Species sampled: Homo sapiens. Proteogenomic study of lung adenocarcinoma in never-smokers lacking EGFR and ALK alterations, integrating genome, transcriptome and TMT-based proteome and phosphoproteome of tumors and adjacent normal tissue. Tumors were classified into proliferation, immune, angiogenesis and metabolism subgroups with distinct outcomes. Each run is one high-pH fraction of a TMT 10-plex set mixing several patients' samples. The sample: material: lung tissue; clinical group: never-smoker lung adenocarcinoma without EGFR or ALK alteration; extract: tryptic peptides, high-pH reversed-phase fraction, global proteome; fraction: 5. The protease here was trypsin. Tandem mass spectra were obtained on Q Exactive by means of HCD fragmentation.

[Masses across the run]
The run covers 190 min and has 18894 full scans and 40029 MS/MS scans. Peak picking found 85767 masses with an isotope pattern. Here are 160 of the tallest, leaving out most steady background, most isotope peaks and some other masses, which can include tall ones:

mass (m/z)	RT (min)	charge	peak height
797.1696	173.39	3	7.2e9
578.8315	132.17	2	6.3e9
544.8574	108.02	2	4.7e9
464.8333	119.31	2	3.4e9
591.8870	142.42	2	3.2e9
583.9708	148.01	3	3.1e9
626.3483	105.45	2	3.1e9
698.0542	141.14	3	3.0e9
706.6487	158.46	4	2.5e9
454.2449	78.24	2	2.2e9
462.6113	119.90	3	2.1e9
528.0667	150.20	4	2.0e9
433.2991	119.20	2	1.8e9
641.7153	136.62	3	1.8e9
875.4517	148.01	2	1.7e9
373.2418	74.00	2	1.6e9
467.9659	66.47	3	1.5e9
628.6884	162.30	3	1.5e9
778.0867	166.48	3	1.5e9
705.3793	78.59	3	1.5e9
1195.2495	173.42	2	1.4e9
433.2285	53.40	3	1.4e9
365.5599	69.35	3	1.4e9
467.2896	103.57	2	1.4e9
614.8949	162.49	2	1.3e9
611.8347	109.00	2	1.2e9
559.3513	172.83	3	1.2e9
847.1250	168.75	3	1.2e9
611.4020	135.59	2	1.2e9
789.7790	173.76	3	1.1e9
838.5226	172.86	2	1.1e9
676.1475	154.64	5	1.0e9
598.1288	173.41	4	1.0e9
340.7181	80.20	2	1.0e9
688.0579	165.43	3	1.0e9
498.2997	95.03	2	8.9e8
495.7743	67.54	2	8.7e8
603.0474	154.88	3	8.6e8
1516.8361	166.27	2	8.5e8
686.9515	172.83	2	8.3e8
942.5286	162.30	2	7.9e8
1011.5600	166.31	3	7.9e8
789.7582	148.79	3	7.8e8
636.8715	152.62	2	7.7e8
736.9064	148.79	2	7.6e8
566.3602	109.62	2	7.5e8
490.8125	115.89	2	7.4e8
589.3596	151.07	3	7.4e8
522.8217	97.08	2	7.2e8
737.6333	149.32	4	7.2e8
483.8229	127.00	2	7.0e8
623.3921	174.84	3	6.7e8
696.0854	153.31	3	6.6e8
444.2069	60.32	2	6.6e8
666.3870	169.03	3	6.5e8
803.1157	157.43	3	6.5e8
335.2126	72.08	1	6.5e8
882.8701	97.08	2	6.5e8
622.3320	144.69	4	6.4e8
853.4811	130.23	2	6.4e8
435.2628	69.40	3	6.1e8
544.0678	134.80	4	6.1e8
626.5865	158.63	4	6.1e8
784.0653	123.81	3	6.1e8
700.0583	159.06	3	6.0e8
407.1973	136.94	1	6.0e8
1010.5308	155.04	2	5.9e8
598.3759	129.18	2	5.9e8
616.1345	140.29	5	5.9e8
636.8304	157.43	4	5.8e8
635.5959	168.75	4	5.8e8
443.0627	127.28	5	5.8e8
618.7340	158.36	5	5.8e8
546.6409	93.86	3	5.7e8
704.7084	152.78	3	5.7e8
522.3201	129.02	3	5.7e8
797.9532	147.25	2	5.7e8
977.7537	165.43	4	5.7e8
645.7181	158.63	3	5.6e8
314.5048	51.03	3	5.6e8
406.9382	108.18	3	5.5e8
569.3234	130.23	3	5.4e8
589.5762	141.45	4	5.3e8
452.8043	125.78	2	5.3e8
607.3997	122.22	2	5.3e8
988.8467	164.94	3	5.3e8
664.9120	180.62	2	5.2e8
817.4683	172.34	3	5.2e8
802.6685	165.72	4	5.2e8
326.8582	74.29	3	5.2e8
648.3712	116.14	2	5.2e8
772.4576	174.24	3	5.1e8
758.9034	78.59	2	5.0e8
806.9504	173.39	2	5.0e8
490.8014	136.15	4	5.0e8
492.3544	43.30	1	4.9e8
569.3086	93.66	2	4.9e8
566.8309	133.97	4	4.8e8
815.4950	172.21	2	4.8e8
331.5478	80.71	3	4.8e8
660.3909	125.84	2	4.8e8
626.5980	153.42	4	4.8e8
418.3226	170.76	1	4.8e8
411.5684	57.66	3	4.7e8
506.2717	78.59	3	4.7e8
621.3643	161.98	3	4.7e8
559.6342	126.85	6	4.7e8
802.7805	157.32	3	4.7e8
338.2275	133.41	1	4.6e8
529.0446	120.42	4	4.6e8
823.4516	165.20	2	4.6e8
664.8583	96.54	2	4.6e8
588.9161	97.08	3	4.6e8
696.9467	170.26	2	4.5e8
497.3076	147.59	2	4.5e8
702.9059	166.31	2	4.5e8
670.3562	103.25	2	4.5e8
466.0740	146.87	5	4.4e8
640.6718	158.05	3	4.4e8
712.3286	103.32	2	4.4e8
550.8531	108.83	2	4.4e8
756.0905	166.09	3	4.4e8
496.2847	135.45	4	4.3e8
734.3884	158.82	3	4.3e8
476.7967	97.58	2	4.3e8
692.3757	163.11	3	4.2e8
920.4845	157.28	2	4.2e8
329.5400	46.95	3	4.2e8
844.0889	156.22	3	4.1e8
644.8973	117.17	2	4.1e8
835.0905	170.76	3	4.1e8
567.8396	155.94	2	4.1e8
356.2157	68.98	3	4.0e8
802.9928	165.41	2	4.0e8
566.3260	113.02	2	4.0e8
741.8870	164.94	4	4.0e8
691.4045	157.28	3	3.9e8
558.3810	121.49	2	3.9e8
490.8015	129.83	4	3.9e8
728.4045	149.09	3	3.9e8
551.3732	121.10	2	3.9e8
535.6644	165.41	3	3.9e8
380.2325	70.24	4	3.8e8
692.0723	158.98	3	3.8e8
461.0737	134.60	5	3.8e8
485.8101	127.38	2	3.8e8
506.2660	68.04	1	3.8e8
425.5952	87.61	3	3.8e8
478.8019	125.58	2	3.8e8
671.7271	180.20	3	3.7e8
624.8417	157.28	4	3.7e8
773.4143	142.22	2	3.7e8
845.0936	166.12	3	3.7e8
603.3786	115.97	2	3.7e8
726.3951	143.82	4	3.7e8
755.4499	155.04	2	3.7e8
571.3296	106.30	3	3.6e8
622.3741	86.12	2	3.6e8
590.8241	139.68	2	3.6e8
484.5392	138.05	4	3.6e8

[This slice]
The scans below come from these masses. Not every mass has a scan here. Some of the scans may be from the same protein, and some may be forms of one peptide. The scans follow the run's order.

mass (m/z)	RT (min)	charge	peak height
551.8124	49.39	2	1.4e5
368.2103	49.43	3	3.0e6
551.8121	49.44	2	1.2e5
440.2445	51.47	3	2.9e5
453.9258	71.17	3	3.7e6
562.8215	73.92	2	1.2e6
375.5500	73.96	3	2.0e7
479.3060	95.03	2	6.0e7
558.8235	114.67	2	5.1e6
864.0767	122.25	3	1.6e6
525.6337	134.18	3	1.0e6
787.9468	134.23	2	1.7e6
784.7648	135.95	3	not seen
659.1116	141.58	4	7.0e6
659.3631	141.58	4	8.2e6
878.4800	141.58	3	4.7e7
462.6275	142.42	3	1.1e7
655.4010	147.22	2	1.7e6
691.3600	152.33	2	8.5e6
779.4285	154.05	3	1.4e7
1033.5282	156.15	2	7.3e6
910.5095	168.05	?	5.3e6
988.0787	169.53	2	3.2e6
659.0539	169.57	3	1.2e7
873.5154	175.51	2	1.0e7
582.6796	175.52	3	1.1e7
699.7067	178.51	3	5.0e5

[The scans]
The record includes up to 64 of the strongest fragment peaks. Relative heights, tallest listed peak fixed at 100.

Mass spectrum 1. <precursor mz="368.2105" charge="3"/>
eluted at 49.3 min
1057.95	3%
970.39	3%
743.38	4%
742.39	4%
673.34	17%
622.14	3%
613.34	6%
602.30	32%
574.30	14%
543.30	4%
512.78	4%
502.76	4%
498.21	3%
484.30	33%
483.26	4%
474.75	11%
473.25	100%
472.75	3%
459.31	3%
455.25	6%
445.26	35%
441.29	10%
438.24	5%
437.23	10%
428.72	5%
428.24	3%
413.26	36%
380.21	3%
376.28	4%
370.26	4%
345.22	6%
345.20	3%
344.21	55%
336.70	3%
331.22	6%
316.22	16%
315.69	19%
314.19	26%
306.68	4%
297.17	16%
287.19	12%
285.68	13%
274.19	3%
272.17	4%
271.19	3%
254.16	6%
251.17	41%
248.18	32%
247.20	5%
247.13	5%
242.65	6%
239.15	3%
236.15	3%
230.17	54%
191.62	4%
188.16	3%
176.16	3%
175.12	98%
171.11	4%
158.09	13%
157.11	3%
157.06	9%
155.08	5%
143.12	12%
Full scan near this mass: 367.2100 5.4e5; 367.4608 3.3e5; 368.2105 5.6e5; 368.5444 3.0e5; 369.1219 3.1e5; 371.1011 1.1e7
Sequences that fit: {"(+229.16)-NEEAVRR": "99%"}
Matched peaks: b2 at 473.25; y1 at 175.12; b1 at 344.21; whole tag at 230.17; y4 2+ at 251.17; y3-NH3 at 413.26; a2 at 445.26; y4-NH3 at 484.30; b3 at 602.30; y2-NH3 at 314.19; y5 2+ at 315.69; b4 at 673.34; a1 at 316.22; a3 at 574.30; y1-NH3 at 158.09; int AV-CO at 143.12; b2-H2O at 455.25; y4-NH3 2+ at 242.65; y2 at 331.22; y5-NH3 at 613.34; y6-NH3 at 742.39; y5-H2O 2+ at 306.68; int AV at 171.11; y6 2+ at 380.21; y1-H2O at 157.11

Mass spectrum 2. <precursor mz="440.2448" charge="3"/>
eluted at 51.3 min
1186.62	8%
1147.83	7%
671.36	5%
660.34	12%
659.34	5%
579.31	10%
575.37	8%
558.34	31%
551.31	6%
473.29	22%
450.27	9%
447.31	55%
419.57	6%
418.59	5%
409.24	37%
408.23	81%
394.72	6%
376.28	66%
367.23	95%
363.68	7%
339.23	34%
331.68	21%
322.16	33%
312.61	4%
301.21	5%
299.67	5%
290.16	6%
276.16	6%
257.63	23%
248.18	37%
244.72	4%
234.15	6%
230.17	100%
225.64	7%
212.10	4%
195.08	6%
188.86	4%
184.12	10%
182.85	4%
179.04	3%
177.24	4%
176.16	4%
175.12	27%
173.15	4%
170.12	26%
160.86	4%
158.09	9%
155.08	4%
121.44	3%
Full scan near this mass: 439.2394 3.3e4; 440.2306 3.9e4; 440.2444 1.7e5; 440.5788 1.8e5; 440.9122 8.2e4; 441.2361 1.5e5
Sequences that fit: {"(+229.16)-HM(+15.99)ETQAK(+229.16)": "98%"}
Matched peaks: whole tag at 230.17; b1 at 367.23; y1 at 376.28; y2 at 447.31; a1 at 339.23; b3 2+ at 322.16; y3-NH3 at 558.34; b2 2+ at 257.63; b1 2+ at 184.12; b3-CH4SO at 579.31; b2-CH4SO at 450.27; y3 at 575.37; b4-H2O 2+ at 363.68; y5-NH3 2+ at 394.72

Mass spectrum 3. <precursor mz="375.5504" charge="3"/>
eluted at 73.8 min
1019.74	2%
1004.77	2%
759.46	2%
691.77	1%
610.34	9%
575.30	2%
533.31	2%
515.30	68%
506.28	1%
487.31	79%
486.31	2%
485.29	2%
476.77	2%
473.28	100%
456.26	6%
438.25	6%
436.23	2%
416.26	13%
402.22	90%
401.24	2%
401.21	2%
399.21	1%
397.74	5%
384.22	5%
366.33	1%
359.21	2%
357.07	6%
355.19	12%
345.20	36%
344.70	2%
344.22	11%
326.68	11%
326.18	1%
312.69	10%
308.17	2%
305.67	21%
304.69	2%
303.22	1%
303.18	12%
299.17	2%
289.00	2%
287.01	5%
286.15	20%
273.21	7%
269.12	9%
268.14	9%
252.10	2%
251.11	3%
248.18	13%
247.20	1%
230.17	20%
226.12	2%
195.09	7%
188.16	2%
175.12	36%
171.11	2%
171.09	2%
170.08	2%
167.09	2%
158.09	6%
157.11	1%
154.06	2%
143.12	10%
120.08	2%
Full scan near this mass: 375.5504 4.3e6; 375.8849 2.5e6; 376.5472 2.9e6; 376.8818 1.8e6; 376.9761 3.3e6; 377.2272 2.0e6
Sequences that fit: {"(+229.16)-DGLHGIQR": "99%"}
Matched peaks: y4 at 473.28; b2 at 402.22; a3 at 487.31; b3 at 515.30; y1 at 175.12; b1 at 345.20; y5 2+ at 305.67; whole tag at 230.17; y2-NH3 at 286.15; y3 at 416.26; b5 2+ at 355.19; y2 at 303.18; b4 2+ at 326.68; int GL-CO at 143.12; y5 at 610.34; int HG at 195.09; y1-NH3 at 158.09; y4-NH3 at 456.26; int GL at 171.11; int HGIQ at 436.23; int GIQ at 299.17; int GLH at 308.17; int HG-CO at 167.09; y1-H2O at 157.11

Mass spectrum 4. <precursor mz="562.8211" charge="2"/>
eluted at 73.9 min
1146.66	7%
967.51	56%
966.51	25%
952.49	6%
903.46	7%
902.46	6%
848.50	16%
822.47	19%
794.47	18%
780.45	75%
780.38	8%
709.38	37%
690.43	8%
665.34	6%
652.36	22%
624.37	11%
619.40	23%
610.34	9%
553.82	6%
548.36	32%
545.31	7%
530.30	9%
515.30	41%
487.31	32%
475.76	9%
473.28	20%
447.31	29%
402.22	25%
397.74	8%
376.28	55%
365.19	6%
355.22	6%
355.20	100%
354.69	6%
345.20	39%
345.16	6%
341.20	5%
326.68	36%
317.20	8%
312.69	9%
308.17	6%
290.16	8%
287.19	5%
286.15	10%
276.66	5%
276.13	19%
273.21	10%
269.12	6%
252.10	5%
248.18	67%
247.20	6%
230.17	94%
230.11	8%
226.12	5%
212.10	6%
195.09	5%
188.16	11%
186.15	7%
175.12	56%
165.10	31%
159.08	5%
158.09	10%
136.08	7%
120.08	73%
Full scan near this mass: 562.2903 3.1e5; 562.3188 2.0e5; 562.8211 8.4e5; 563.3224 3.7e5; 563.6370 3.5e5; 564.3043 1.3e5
Same neutral mass as scan 3, in a different charge state and at about the same time. Shared peaks include scan 3's b1, b2, b3, b4 2+, b5 2+, y1, y4 and y5.
Sequences that fit: {"(+229.16)-DGLHGIQR": "99%"}
Matched peaks: b5 2+ at 355.20; whole tag at 230.17; y7 at 780.45; y1 at 175.12; b3 at 515.30; b1 at 345.20; b5 at 709.38; b4 2+ at 326.68; a3 at 487.31; b2 at 402.22; b4 at 652.36; y4 at 473.28; b6 at 822.47; a6 at 794.47; a4 at 624.37; y1-NH3 at 158.09; y2-NH3 at 286.15; y5 at 610.34; b7 2+ at 475.76; a1 at 317.20; int GLH at 308.17; precursor-H2O 2+ at 553.82; int GLHG at 365.19; int HG at 195.09

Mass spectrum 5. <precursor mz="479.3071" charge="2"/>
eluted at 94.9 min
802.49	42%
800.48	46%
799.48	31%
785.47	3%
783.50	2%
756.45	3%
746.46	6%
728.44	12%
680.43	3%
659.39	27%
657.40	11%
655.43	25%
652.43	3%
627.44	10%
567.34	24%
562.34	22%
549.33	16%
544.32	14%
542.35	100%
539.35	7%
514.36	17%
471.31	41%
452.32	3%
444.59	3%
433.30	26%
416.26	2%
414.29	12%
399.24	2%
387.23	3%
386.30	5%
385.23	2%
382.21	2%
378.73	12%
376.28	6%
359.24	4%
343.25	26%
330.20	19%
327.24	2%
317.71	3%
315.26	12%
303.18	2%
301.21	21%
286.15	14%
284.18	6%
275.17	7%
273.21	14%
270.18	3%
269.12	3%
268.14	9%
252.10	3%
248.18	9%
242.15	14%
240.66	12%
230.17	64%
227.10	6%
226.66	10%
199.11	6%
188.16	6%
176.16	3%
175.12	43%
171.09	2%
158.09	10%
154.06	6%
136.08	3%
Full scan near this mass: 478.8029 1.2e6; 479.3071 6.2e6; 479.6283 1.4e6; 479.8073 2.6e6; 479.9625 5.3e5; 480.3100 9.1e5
Sequences that fit: {"(+229.16)-ALGAIQR": "99%"}
Matched peaks: b4 at 542.35; whole tag at 230.17; y1 at 175.12; b3 at 471.31; b5 at 655.43; b1 at 301.21; a4 at 514.36; y2-NH3 at 286.15; a1 at 273.21; y5 at 544.32; int LGA at 242.15; b2 at 414.29; y6 at 657.40; y1-NH3 at 158.09; a5 at 627.44; a2 at 386.30; y3-NH3 at 399.24; y3 at 416.26; y2 at 303.18
Likely also present: (+229.16)-IHSLPPEGK(+229.16) (3+, m/z 479.29): y1 at 376.28; y2 at 433.30; y3 at 562.34; b3 at 567.34; y4 at 659.39; b4 at 680.43; y5 at 756.45

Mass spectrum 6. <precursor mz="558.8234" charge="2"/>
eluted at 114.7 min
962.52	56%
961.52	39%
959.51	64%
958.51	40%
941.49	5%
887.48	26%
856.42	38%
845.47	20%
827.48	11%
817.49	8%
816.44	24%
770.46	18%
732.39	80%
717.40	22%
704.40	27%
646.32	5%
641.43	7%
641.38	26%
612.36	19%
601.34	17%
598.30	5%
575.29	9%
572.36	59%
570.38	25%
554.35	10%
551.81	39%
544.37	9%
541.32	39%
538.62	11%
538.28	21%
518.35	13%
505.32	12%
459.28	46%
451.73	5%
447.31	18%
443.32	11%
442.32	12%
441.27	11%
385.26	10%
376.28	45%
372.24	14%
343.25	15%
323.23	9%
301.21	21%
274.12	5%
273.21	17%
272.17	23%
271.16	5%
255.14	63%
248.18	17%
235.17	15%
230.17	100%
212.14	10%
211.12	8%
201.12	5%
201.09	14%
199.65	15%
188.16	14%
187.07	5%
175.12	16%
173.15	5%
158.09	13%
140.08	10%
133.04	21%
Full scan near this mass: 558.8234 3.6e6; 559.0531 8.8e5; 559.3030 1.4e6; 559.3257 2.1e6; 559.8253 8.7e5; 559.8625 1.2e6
Sequences that fit: {"(+229.16)-AASLC(+57.02)LPR": "99%"}
Matched peaks: whole tag at 230.17; b5 at 732.39; y2-NH3 at 255.14; b4 at 572.36; b3 at 459.28; a5 at 704.40; y7 at 816.44; y2 at 272.17; imm(C(cam)) at 133.04; b1 at 301.21; b6 at 845.47; a1 at 273.21; y1 at 175.12; b2 at 372.24; y1-NH3 at 158.09; b3-H2O at 441.27; b4-H2O at 554.35; y3 at 385.26; a4 at 544.37

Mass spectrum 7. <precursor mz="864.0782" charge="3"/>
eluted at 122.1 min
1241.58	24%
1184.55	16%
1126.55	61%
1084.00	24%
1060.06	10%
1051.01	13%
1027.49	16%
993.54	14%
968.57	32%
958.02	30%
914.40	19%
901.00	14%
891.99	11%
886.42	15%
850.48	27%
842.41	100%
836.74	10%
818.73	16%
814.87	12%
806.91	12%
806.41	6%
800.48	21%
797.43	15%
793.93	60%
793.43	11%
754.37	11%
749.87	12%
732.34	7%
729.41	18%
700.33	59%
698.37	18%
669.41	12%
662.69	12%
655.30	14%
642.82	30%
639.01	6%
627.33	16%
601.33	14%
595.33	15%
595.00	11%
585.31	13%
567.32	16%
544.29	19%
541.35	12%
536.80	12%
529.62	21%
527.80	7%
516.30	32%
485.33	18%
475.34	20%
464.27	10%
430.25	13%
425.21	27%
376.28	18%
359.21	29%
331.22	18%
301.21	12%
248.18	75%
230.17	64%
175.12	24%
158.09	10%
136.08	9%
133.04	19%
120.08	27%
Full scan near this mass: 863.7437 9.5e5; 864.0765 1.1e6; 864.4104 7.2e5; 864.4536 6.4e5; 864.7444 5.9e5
Sequences that fit: {"(+229.16)-EANM(+15.99)AVTRDDDVLC(+57.02)VTEYSR as its M+1 isotope": "99%"}
Matched peaks: precursor-CH4SO 3+ at 842.41; whole tag at 230.17; y9 at 1126.55; a3 at 516.30; b1 at 359.21; y3 at 425.21; y1 at 175.12; y10 at 1241.58; y7 at 914.40; b3 at 544.29; imm(C(cam)) at 133.04; a1 at 331.22; b5-CH4SO at 698.37; b4-CH4SO at 627.33; y8 at 1027.49; b6-CH4SO at 797.43; y5 at 655.30; b2 at 430.25; y6 at 754.37; y1-NH3 at 158.09; imm(Y) at 136.08; b11 2+ at 732.34

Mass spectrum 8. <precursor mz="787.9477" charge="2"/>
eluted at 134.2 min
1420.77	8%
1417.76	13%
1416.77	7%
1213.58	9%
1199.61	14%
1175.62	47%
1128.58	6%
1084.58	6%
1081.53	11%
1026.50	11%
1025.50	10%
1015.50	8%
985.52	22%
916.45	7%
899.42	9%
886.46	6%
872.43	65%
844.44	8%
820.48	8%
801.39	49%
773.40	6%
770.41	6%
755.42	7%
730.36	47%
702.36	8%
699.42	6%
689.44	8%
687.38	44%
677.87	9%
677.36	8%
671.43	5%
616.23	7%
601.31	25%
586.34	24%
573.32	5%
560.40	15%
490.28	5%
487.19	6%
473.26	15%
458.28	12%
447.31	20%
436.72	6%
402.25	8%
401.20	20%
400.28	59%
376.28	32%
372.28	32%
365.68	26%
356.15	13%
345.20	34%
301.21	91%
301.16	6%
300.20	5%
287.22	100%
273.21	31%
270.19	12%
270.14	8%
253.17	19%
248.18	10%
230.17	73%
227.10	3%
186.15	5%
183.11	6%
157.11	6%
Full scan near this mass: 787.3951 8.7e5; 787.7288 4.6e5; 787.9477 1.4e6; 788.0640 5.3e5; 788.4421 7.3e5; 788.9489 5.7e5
Sequences that fit: {"(+229.16)-AVPEEMELAK(+229.16)": "99%"}
Matched peaks: b1 at 301.21; whole tag at 230.17; b2 at 400.28; y8 at 1175.62; y1 at 376.28; a2 at 372.28; a1 at 273.21; y2 at 447.31; y3 at 560.40; b9 at 1199.61; int PEE at 356.15; b7 at 1015.50; y5 at 820.48; y4 at 689.44; b5 at 755.42; int PEEME at 616.23; b8 at 1128.58; b6 at 886.46; int PEEM at 487.19; y4-H2O at 671.43

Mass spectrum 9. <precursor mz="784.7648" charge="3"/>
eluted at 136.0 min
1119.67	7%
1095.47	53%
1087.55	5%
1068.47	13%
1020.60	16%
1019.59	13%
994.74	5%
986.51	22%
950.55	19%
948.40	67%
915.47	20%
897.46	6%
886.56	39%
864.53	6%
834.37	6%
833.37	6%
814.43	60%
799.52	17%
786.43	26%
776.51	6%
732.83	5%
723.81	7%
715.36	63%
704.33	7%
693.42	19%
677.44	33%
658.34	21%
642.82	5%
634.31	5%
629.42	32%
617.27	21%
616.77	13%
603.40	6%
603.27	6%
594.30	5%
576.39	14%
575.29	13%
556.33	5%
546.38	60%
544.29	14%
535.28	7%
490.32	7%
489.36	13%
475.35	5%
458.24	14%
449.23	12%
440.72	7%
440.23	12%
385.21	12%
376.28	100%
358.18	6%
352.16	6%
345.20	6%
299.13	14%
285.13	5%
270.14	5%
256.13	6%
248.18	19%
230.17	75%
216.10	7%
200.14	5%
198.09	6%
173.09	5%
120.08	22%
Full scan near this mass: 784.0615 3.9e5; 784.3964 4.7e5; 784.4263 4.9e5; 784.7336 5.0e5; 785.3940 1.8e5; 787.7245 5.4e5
Sequences that fit: {"(+229.16)-EGGANGVTATNTVSGLM(+15.99)GLK(+229.16) as its M+1 isotope": "90%"}
Matched peaks: y1 at 376.28; whole tag at 230.17; b6 at 715.36; b7 at 814.43; y3 at 546.38; y7-CH4SO at 886.56; y4-CH4SO at 629.42; a7 at 786.43; b9 at 986.51; b5 at 658.34; b8 at 915.47; y4 at 693.42; y7 at 950.55; y6-CH4SO at 799.52; b4 at 544.29; y2 at 489.36; b8-H2O at 897.46; b10 at 1087.55

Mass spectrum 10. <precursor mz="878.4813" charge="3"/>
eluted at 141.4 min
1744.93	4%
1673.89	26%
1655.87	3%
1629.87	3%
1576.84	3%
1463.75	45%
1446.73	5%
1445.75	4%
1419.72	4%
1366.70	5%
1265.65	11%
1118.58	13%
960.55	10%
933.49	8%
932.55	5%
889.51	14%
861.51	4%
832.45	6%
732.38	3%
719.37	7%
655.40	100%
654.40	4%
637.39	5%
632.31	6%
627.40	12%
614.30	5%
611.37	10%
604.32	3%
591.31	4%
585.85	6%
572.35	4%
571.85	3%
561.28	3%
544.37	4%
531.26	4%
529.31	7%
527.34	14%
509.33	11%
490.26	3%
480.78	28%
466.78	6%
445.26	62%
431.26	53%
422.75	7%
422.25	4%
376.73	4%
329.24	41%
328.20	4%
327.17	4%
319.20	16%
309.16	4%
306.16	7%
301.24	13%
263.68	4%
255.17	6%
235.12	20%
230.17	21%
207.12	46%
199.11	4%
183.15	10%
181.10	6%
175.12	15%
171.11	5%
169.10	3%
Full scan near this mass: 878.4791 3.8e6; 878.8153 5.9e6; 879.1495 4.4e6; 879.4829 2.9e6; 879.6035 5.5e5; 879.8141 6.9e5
Sequences that fit: {"(+229.16)-VPTQPHAPIPTFGQTIQTTVDR": "99%"}
Matched peaks: b4 at 655.40; b6 2+ at 445.26; int PH-CO at 207.12; y13 at 1463.75; b1 at 329.24; b7 2+ at 480.78; y15 at 1673.89; whole tag at 230.17; int PH at 235.12; y1 at 175.12; b3 at 527.34; b6 at 889.51; a1 at 301.24; y10 at 1118.58; a4 at 627.40; b3-H2O at 509.33; y11 at 1265.65; b7 at 960.55; y8 at 933.49; b8 2+ at 529.31; int PHA at 306.16; y6 at 719.37; int PTQPHA at 632.31; y7 at 832.45; int PT-H2O at 181.10; b9 2+ at 585.85; y12 at 1366.70; b4-H2O at 637.39; int PT-CO at 171.11; a7 at 932.55; y13-NH3 at 1446.73; int PT at 199.11; y16 at 1744.93; a6 at 861.51; int PTQ-H2O at 309.16; y13-H2O at 1445.75; int PTFGQ at 531.26; y5 at 591.31; int PTQ at 327.17; y4 at 490.26; y13 2+ at 732.38; y14 at 1576.84; int AP at 169.10; y15-H2O at 1655.87; int PTQPH at 561.28

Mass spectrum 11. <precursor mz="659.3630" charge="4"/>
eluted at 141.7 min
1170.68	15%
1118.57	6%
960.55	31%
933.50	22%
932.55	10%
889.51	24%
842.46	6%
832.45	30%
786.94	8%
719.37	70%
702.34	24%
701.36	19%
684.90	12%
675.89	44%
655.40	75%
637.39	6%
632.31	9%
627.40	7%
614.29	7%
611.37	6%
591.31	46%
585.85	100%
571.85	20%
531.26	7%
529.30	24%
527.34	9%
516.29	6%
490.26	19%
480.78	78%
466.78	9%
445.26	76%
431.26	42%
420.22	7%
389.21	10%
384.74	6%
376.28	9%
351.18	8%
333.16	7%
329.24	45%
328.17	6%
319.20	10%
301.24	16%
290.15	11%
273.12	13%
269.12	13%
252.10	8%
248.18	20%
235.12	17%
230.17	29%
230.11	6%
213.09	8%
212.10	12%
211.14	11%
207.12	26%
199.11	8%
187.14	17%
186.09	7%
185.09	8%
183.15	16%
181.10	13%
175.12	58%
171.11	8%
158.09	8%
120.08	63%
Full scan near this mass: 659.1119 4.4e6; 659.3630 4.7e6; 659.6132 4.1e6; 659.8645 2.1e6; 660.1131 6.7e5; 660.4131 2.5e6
Sequences that fit: {"(+229.16)-VPTQPHAPIPTFGQTIQTTVDR as its M+1 isotope": "99%"}
Matched peaks: b9 2+ at 585.85; b7 2+ at 480.78; b6 2+ at 445.26; b4 at 655.40; y6 at 719.37; imm(F) at 120.08; y1 at 175.12; y5 at 591.31; b1 at 329.24; b11-H2O 2+ at 675.89; b7 at 960.55; y7 at 832.45; whole tag at 230.17; int PH-CO at 207.12; b8 2+ at 529.30; y6-NH3 at 702.34; b6 at 889.51; y8 at 933.50; y4 at 490.26; y6-H2O at 701.36; int PH at 235.12; a1 at 301.24; int PI-CO at 183.15; b9 at 1170.68; int PT-H2O at 181.10; y2-NH3 at 273.12; int TQ-H2O at 212.10; b11 2+ at 684.90; y2 at 290.15; int PI at 211.14; a7 at 932.55; y3 at 389.21; b3 at 527.34; int PTQPHA at 632.31; b13 2+ at 786.94; int PT-CO at 171.11; int PT at 199.11; y6-H2O 2+ at 351.18; y1-NH3 at 158.09; int FGQ at 333.16; a4 at 627.40; int GQ at 186.09; int PTFGQ at 531.26; int TQ at 230.11; int PHAPI at 516.29; b14-NH3 2+ at 842.46; b4-H2O at 637.39; y10 at 1118.57

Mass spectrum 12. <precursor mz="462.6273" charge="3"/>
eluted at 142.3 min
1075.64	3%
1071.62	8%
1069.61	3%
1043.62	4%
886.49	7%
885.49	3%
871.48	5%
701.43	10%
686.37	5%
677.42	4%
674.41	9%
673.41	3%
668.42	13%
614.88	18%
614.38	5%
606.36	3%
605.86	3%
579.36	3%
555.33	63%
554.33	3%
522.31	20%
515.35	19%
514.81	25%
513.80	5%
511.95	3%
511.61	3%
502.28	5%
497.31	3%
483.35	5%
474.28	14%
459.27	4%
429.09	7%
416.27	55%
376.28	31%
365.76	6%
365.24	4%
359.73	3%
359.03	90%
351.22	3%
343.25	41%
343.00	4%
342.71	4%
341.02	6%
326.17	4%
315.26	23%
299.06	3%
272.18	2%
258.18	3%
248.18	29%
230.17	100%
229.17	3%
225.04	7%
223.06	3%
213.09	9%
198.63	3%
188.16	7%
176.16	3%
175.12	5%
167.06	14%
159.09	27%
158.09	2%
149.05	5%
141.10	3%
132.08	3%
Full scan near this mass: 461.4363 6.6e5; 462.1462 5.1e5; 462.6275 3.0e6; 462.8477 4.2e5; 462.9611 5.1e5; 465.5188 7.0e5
Sequences that fit: {"(+229.16)-LPDLWRK(+229.16)": "85%"}
Matched peaks: whole tag at 230.17; b3 at 555.33; y4 2+ at 416.27; b1 at 343.25; y1 at 376.28; imm(W) at 159.09; a1 at 315.26; y6 2+ at 522.31; y2-NH3 at 515.35; b4 at 668.42; y3-NH3 at 701.43; int PD at 213.09; y6-NH3 2+ at 513.80; int PDL at 326.17; y6 at 1043.62; y3-NH3 2+ at 351.22; y2-NH3 2+ at 258.18; y3 2+ at 359.73

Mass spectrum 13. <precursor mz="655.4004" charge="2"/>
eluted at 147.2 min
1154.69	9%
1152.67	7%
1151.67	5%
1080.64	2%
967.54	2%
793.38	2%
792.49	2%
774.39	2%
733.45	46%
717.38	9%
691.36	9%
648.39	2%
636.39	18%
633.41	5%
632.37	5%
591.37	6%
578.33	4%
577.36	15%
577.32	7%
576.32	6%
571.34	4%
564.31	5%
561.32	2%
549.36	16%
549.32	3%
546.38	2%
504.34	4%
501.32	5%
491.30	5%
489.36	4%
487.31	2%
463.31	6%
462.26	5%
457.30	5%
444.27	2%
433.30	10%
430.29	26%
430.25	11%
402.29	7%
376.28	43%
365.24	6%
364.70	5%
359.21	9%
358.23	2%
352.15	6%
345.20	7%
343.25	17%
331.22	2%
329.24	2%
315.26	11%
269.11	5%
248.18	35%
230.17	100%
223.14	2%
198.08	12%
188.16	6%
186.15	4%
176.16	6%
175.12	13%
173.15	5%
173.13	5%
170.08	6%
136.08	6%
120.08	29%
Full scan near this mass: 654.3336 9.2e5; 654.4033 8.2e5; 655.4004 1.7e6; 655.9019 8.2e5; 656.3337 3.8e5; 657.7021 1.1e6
Sequences that fit: {"(+229.16)-LSFPPYK(+229.16)": "90%"}
Matched peaks: whole tag at 230.17; y4 at 733.45; y1 at 376.28; imm(F) at 120.08; b2 at 430.29; y3 at 636.39; b1 at 343.25; a3 at 549.36; b3 at 577.36; a1 at 315.26; a2 at 402.29; imm(Y) at 136.08; y6 at 967.54

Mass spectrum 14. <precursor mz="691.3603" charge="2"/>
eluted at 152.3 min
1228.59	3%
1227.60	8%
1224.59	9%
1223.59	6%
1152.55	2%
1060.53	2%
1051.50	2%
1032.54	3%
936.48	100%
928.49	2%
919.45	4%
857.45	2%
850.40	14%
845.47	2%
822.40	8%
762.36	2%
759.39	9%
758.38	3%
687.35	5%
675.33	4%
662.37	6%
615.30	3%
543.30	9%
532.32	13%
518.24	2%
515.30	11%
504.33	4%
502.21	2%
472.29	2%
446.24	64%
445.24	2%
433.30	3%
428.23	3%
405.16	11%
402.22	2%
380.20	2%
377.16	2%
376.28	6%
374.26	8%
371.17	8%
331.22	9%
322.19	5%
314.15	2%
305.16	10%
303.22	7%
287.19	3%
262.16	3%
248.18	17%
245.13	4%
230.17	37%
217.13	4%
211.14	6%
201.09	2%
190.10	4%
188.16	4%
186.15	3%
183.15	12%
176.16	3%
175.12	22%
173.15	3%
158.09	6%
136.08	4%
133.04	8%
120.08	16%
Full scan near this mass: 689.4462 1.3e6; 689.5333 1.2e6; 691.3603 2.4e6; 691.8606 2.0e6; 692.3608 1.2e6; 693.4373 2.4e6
Sequences that fit: {"(+229.16)-TDPFC(+57.02)PIFR": "99%"}
Matched peaks: y7 at 936.48; b2 at 446.24; whole tag at 230.17; y1 at 175.12; imm(F) at 120.08; b5 at 850.40; y4 at 532.32; int PI-CO at 183.15; int PFC(+57.02) at 405.16; a3 at 515.30; y2-NH3 at 305.16; b1 at 331.22; b3 at 543.30; y6-NH3 at 822.40; int C(+57.02)PI at 371.17; imm(C(cam)) at 133.04; a1 at 303.22; y1-NH3 at 158.09; int PI at 211.14; y2 at 322.19; int PF-CO at 217.13; y7-NH3 at 919.45; int PF at 245.13; y5-NH3 at 675.33; int PFC(+57.02)PI at 615.30; a7 at 1032.54; b2-H2O at 428.23; y8 at 1051.50; int PFC(+57.02)PIF at 762.36; int PFC(+57.02)P at 502.21; b7 at 1060.53; int FC(+57.02)PI at 518.24

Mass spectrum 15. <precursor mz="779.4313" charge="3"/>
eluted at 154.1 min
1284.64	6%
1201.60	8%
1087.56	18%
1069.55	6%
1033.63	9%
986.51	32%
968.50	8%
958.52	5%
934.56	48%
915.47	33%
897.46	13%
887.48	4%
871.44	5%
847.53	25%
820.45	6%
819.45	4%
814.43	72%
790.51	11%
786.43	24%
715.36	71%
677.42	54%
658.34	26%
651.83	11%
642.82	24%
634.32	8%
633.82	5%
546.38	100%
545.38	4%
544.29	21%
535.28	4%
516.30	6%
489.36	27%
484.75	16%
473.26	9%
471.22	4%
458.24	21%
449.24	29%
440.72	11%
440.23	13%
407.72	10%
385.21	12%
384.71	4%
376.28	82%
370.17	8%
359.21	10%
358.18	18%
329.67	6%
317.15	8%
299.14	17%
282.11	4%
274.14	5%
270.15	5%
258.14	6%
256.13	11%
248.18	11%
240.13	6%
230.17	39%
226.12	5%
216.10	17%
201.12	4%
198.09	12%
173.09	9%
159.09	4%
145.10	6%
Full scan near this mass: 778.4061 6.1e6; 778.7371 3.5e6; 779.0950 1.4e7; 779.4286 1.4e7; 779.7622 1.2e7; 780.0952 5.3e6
Sequences that fit: {"(+229.16)-EGGANGVTATNTVSGLMGLK(+229.16) as its M+1 isotope": "99%"}
Matched peaks: y3 at 546.38; y1 at 376.28; b7 at 814.43; b6 at 715.36; y4 at 677.42; y7 at 934.56; whole tag at 230.17; b8 at 915.47; b9 at 986.51; y2 at 489.36; b5 at 658.34; y6 at 847.53; a7 at 786.43; b4 at 544.29; b10 at 1087.56; int TN at 216.10; int TNT-H2O at 299.14; b8-H2O at 897.46; int TN-H2O at 198.09; y5 at 790.51; int TAT-H2O at 256.13; b1 at 359.21; y8 at 1033.63; b3 at 473.26; int TA at 173.09; int TNT at 317.15; b11 at 1201.60; b9-H2O at 968.50; int GVT at 258.14; a4 at 516.30; b10-H2O at 1069.55; int TA-CO at 145.10; int GVT-H2O at 240.13; b12-H2O at 1284.64; int TAT at 274.14; a9 at 958.52; a8 at 887.48; int VT at 201.12

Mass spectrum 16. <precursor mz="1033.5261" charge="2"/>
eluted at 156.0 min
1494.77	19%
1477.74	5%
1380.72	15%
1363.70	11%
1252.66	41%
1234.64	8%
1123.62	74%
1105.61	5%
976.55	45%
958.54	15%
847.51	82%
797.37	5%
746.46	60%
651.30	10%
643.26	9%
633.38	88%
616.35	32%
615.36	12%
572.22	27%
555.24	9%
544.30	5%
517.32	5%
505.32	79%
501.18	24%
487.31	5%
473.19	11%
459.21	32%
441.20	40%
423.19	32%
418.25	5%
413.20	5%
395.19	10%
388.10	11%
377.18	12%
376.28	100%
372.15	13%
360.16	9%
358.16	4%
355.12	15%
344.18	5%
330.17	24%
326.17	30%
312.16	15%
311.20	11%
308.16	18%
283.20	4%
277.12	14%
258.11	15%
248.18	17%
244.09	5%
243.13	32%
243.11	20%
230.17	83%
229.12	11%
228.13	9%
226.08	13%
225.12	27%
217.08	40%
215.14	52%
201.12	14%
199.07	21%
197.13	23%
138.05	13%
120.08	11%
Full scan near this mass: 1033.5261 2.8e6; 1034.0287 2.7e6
Sequences that fit: {"ELTDLNQEFETLQEK(+229.16)": "99%"}
Matched peaks: y1 at 376.28; y3 at 633.38; whole tag at 230.17; y5 at 847.51; y2 at 505.32; y7 at 1123.62; y4 at 746.46; a2 at 215.14; y6 at 976.55; y8 at 1252.66; b4-H2O at 441.20; int TD at 217.08; y3-NH3 at 616.35; b4 at 459.21; b2 at 243.13; b3-H2O at 326.17; b2-H2O at 225.12; int LTD at 330.17; int TD-H2O at 199.07; int NQ at 243.11; y10 at 1494.77; y9 at 1380.72; int LTD-H2O at 312.16; int QE at 258.11; y6-H2O at 958.54; int DL-CO at 201.12; int EF at 277.12; int NQE at 372.15; y3-H2O at 615.36; y9-NH3 at 1363.70; int DL at 229.12; imm(F) at 120.08; int LN at 228.13; y8-H2O at 1234.64; y10-NH3 at 1477.74; b7-NH3 at 797.37; y7-H2O at 1105.61; b3 at 344.18; y2-H2O at 487.31

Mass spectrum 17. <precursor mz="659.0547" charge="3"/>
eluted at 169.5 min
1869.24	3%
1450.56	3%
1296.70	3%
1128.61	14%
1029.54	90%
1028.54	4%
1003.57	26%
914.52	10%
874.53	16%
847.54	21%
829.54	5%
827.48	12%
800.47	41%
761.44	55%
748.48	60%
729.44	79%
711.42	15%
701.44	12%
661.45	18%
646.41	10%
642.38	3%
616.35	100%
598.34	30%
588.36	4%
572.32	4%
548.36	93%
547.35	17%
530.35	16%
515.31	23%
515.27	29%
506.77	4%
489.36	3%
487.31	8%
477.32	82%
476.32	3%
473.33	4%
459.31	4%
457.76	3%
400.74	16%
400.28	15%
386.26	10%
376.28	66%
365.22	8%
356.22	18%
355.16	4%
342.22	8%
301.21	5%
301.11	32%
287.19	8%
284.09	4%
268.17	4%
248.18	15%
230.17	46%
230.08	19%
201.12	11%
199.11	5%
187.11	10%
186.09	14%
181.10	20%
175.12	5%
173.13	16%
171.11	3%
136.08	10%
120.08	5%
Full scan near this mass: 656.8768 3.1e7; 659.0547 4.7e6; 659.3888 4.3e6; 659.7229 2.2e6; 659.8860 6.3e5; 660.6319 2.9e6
Sequences that fit: {"(+229.16)-GVETIANDVVSLATK(+229.16)": "99%"}
Matched peaks: b4 at 616.35; y3 at 548.36; b8 at 1029.54; y2 at 477.32; b5 at 729.44; y1 at 376.28; y5 at 748.48; whole tag at 230.17; b6 at 800.47; int AND at 301.11; b4-H2O at 598.34; y6 at 847.54; int ND at 230.08; y4 at 661.45; int SL-CO at 173.13; y3-H2O at 530.35; b5-H2O at 711.42; b9 at 1128.61; int AN at 186.09; a5 at 701.44; int SL at 201.12; int VS at 187.11; b2 at 386.26; b7 at 914.52; b1 at 287.19; a3 at 487.31; y6-H2O at 829.54; y2-H2O at 459.31; a4 at 588.36; b11-H2O at 1296.70

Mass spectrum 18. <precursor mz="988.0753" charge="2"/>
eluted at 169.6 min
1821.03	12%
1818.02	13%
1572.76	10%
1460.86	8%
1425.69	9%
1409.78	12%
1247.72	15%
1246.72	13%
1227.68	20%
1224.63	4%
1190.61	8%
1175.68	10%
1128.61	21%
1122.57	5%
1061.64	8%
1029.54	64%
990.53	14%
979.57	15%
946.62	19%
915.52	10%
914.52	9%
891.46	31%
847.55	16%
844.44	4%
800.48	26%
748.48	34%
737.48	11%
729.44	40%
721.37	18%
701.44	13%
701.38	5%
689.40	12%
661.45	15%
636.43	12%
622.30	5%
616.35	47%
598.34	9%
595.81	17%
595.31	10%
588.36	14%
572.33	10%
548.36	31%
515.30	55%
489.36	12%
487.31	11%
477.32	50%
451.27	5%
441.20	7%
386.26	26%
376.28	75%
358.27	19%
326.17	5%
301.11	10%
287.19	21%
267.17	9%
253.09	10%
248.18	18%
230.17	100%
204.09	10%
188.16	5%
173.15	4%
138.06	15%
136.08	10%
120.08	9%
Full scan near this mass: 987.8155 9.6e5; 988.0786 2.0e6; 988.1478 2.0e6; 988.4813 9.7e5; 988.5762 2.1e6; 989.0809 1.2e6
Same neutral mass as scan 17, in a different charge state and at about the same time. Recurring here: scan 17's b8, b9, y1, y2, y3, y4, y5 and y6.
Sequences that fit: {"(+229.16)-GVETIANDVVSLATK(+229.16)": "99%"}
Matched peaks: whole tag at 230.17; y1 at 376.28; b8 at 1029.54; b3 at 515.30; y2 at 477.32; b4 at 616.35; b5 at 729.44; y5 at 748.48; y3 at 548.36; b2 at 386.26; b6 at 800.48; b1 at 287.19; b9 at 1128.61; b10 at 1227.68; a2 at 358.27; y7 at 946.62; y6 at 847.55; y4 at 661.45; y10 iso1 at 1247.72; precursor-NH3 2+ at 979.57; a4 at 588.36; a5 at 701.44; y10 at 1246.72; b12-H2O at 1409.78; a3 at 487.31; int AND at 301.11; y9 at 1175.68; b7 iso1 at 915.52; b7 at 914.52; b4-H2O at 598.34; y12 at 1460.86; y8 at 1061.64

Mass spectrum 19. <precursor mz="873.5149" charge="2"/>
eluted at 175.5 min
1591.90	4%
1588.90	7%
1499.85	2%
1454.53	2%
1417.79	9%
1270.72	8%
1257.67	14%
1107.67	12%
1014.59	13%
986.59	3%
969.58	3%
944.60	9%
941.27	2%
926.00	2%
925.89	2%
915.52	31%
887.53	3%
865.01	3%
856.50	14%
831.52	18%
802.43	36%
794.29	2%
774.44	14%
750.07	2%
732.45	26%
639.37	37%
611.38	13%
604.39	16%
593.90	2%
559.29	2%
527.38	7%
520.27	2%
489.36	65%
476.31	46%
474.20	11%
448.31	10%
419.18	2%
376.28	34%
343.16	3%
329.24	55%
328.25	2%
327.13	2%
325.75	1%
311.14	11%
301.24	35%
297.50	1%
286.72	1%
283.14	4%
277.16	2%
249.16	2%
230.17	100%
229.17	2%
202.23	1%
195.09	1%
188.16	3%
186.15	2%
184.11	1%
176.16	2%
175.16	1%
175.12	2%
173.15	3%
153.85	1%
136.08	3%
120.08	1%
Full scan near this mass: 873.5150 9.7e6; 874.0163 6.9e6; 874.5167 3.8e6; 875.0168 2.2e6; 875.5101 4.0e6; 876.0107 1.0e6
Sequences that fit: {"(+229.16)-VFYYLVQDLK(+229.16)": "99%"}
Matched peaks: whole tag at 230.17; y2 at 489.36; b1 at 329.24; b2 at 476.31; b3 at 639.37; b4 at 802.43; a1 at 301.24; y1 at 376.28; b5 at 915.52; y4 at 732.45; y5 at 831.52; y3 at 604.39; a4 at 774.44; b8 at 1257.67; a3 at 611.38; b6 at 1014.59; y7 at 1107.67; int FYY at 474.20; int FY at 311.14; a2 at 448.31; y9 at 1417.79; y6 at 944.60; y8 at 1270.72; int FY-CO at 283.14; precursor-NH3 2+ at 865.01; int VQD at 343.16; a6 at 986.59; imm(Y) at 136.08; a5 at 887.53; int YY at 327.13; int YL at 277.16; int YL-CO at 249.16; imm(F) at 120.08

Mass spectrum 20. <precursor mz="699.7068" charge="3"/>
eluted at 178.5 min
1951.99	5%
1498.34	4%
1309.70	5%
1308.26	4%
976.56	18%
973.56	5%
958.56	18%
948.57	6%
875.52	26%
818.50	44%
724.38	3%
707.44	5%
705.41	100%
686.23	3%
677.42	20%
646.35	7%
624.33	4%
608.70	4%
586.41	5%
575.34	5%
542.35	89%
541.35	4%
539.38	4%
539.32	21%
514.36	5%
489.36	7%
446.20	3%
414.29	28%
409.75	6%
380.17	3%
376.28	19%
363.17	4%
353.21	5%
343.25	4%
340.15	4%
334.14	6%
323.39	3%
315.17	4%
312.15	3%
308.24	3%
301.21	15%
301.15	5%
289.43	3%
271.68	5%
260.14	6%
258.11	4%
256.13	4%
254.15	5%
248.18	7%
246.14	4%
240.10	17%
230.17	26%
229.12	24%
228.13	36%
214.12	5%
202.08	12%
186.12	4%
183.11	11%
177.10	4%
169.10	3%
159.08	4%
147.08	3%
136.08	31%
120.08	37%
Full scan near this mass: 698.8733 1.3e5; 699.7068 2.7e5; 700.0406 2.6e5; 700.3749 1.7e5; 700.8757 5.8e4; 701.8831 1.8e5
Sequences that fit: {"(+229.16)-ALQYLGTFGELSNVEQV": "99%"}
Matched peaks: b4 at 705.41; b3 at 542.35; b5 at 818.50; imm(F) at 120.08; y2-H2O at 228.13; imm(Y) at 136.08; b2 at 414.29; whole tag at 230.17; b6 at 875.52; y2-NH3 at 229.12; a4 at 677.42; b7 at 976.56; b7-H2O at 958.56; int EQ-H2O at 240.10; b1 at 301.21; int SN at 202.08; int FGE at 334.14; a7 at 948.57; a3 at 514.36; b10 at 1309.70; int SNV at 301.15; int NV at 214.12; int EQ at 258.11; y2 at 246.14; int LSN at 315.17; int NV-CO at 186.12; int GT at 159.08; int GTFG at 363.17

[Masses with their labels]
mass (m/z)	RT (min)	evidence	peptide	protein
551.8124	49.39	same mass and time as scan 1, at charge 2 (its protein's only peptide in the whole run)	(+229.16)-NEEAVRR	CTSS (rests on one peptide)
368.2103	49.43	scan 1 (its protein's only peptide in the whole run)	(+229.16)-NEEAVRR	CTSS (rests on one peptide)
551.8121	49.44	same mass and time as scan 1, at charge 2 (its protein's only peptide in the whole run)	(+229.16)-NEEAVRR	CTSS (rests on one peptide)
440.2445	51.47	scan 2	(+229.16)-HM(+15.99)ETQAK(+229.16)	LAMA3
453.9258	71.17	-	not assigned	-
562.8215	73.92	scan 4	(+229.16)-DGLHGIQR	LAMA3
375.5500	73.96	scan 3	(+229.16)-DGLHGIQR	LAMA3
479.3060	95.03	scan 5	(+229.16)-ALGAIQR	LAMA3
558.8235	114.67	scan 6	(+229.16)-AASLC(+57.02)LPR	P2RX4
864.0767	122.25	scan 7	(+229.16)-EANM(+15.99)AVTRDDDVLC(+57.02)VTEYSR as its M+1 isotope	LAMA3
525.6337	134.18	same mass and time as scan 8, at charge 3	(+229.16)-AVPEEMELAK(+229.16)	DPYD
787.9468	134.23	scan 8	(+229.16)-AVPEEMELAK(+229.16)	DPYD
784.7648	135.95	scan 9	(+229.16)-EGGANGVTATNTVSGLM(+15.99)GLK(+229.16) as its M+1 isotope	DPYD
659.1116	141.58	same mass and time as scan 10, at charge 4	(+229.16)-VPTQPHAPIPTFGQTIQTTVDR	LAMA3
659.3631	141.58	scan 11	(+229.16)-VPTQPHAPIPTFGQTIQTTVDR as its M+1 isotope	LAMA3
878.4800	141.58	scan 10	(+229.16)-VPTQPHAPIPTFGQTIQTTVDR	LAMA3
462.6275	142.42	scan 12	(+229.16)-LPDLWRK(+229.16)	LAMA3
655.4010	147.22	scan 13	(+229.16)-LSFPPYK(+229.16)	LAMA3
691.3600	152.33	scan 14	(+229.16)-TDPFC(+57.02)PIFR	P2RX4
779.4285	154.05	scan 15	(+229.16)-EGGANGVTATNTVSGLMGLK(+229.16) as its M+1 isotope	DPYD
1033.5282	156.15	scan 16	ELTDLNQEFETLQEK(+229.16)	LAMA3
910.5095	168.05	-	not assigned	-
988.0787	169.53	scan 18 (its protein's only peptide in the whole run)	(+229.16)-GVETIANDVVSLATK(+229.16)	DLAT (rests on one peptide)
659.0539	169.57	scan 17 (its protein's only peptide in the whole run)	(+229.16)-GVETIANDVVSLATK(+229.16)	DLAT (rests on one peptide)
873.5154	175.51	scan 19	(+229.16)-VFYYLVQDLK(+229.16)	MAGOHB (or a close relative)
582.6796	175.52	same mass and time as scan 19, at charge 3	(+229.16)-VFYYLVQDLK(+229.16)	MAGOHB (or a close relative)
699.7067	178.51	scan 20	(+229.16)-ALQYLGTFGELSNVEQV	DPYD

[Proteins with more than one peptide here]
- Scans 2, 3, 4, 5, 7, 10, 11, 12, 13 and 16: 8 peptides of Laminin subunit alpha-3 (LAMA3, Q16787). These scans cover residues 201-220, 1862-1868, 1894-1908, 2062-2068, 2271-2278, 2346-2352, 2553-2559 and 2611-2632 of its 3333 residues.
- Scans 6 and 14: 2 peptides of P2X purinoceptor 4 (P2RX4, Q99571). These scans cover residues 223-231 and 266-273 of its 388 residues.
- Scans 8, 9, 15 and 20: 3 peptides of Dihydropyrimidine dehydrogenase [NADP(+)] (DPYD, Q12882). These scans cover residues 372-381, 726-745 and 928-944 of its 1025 residues.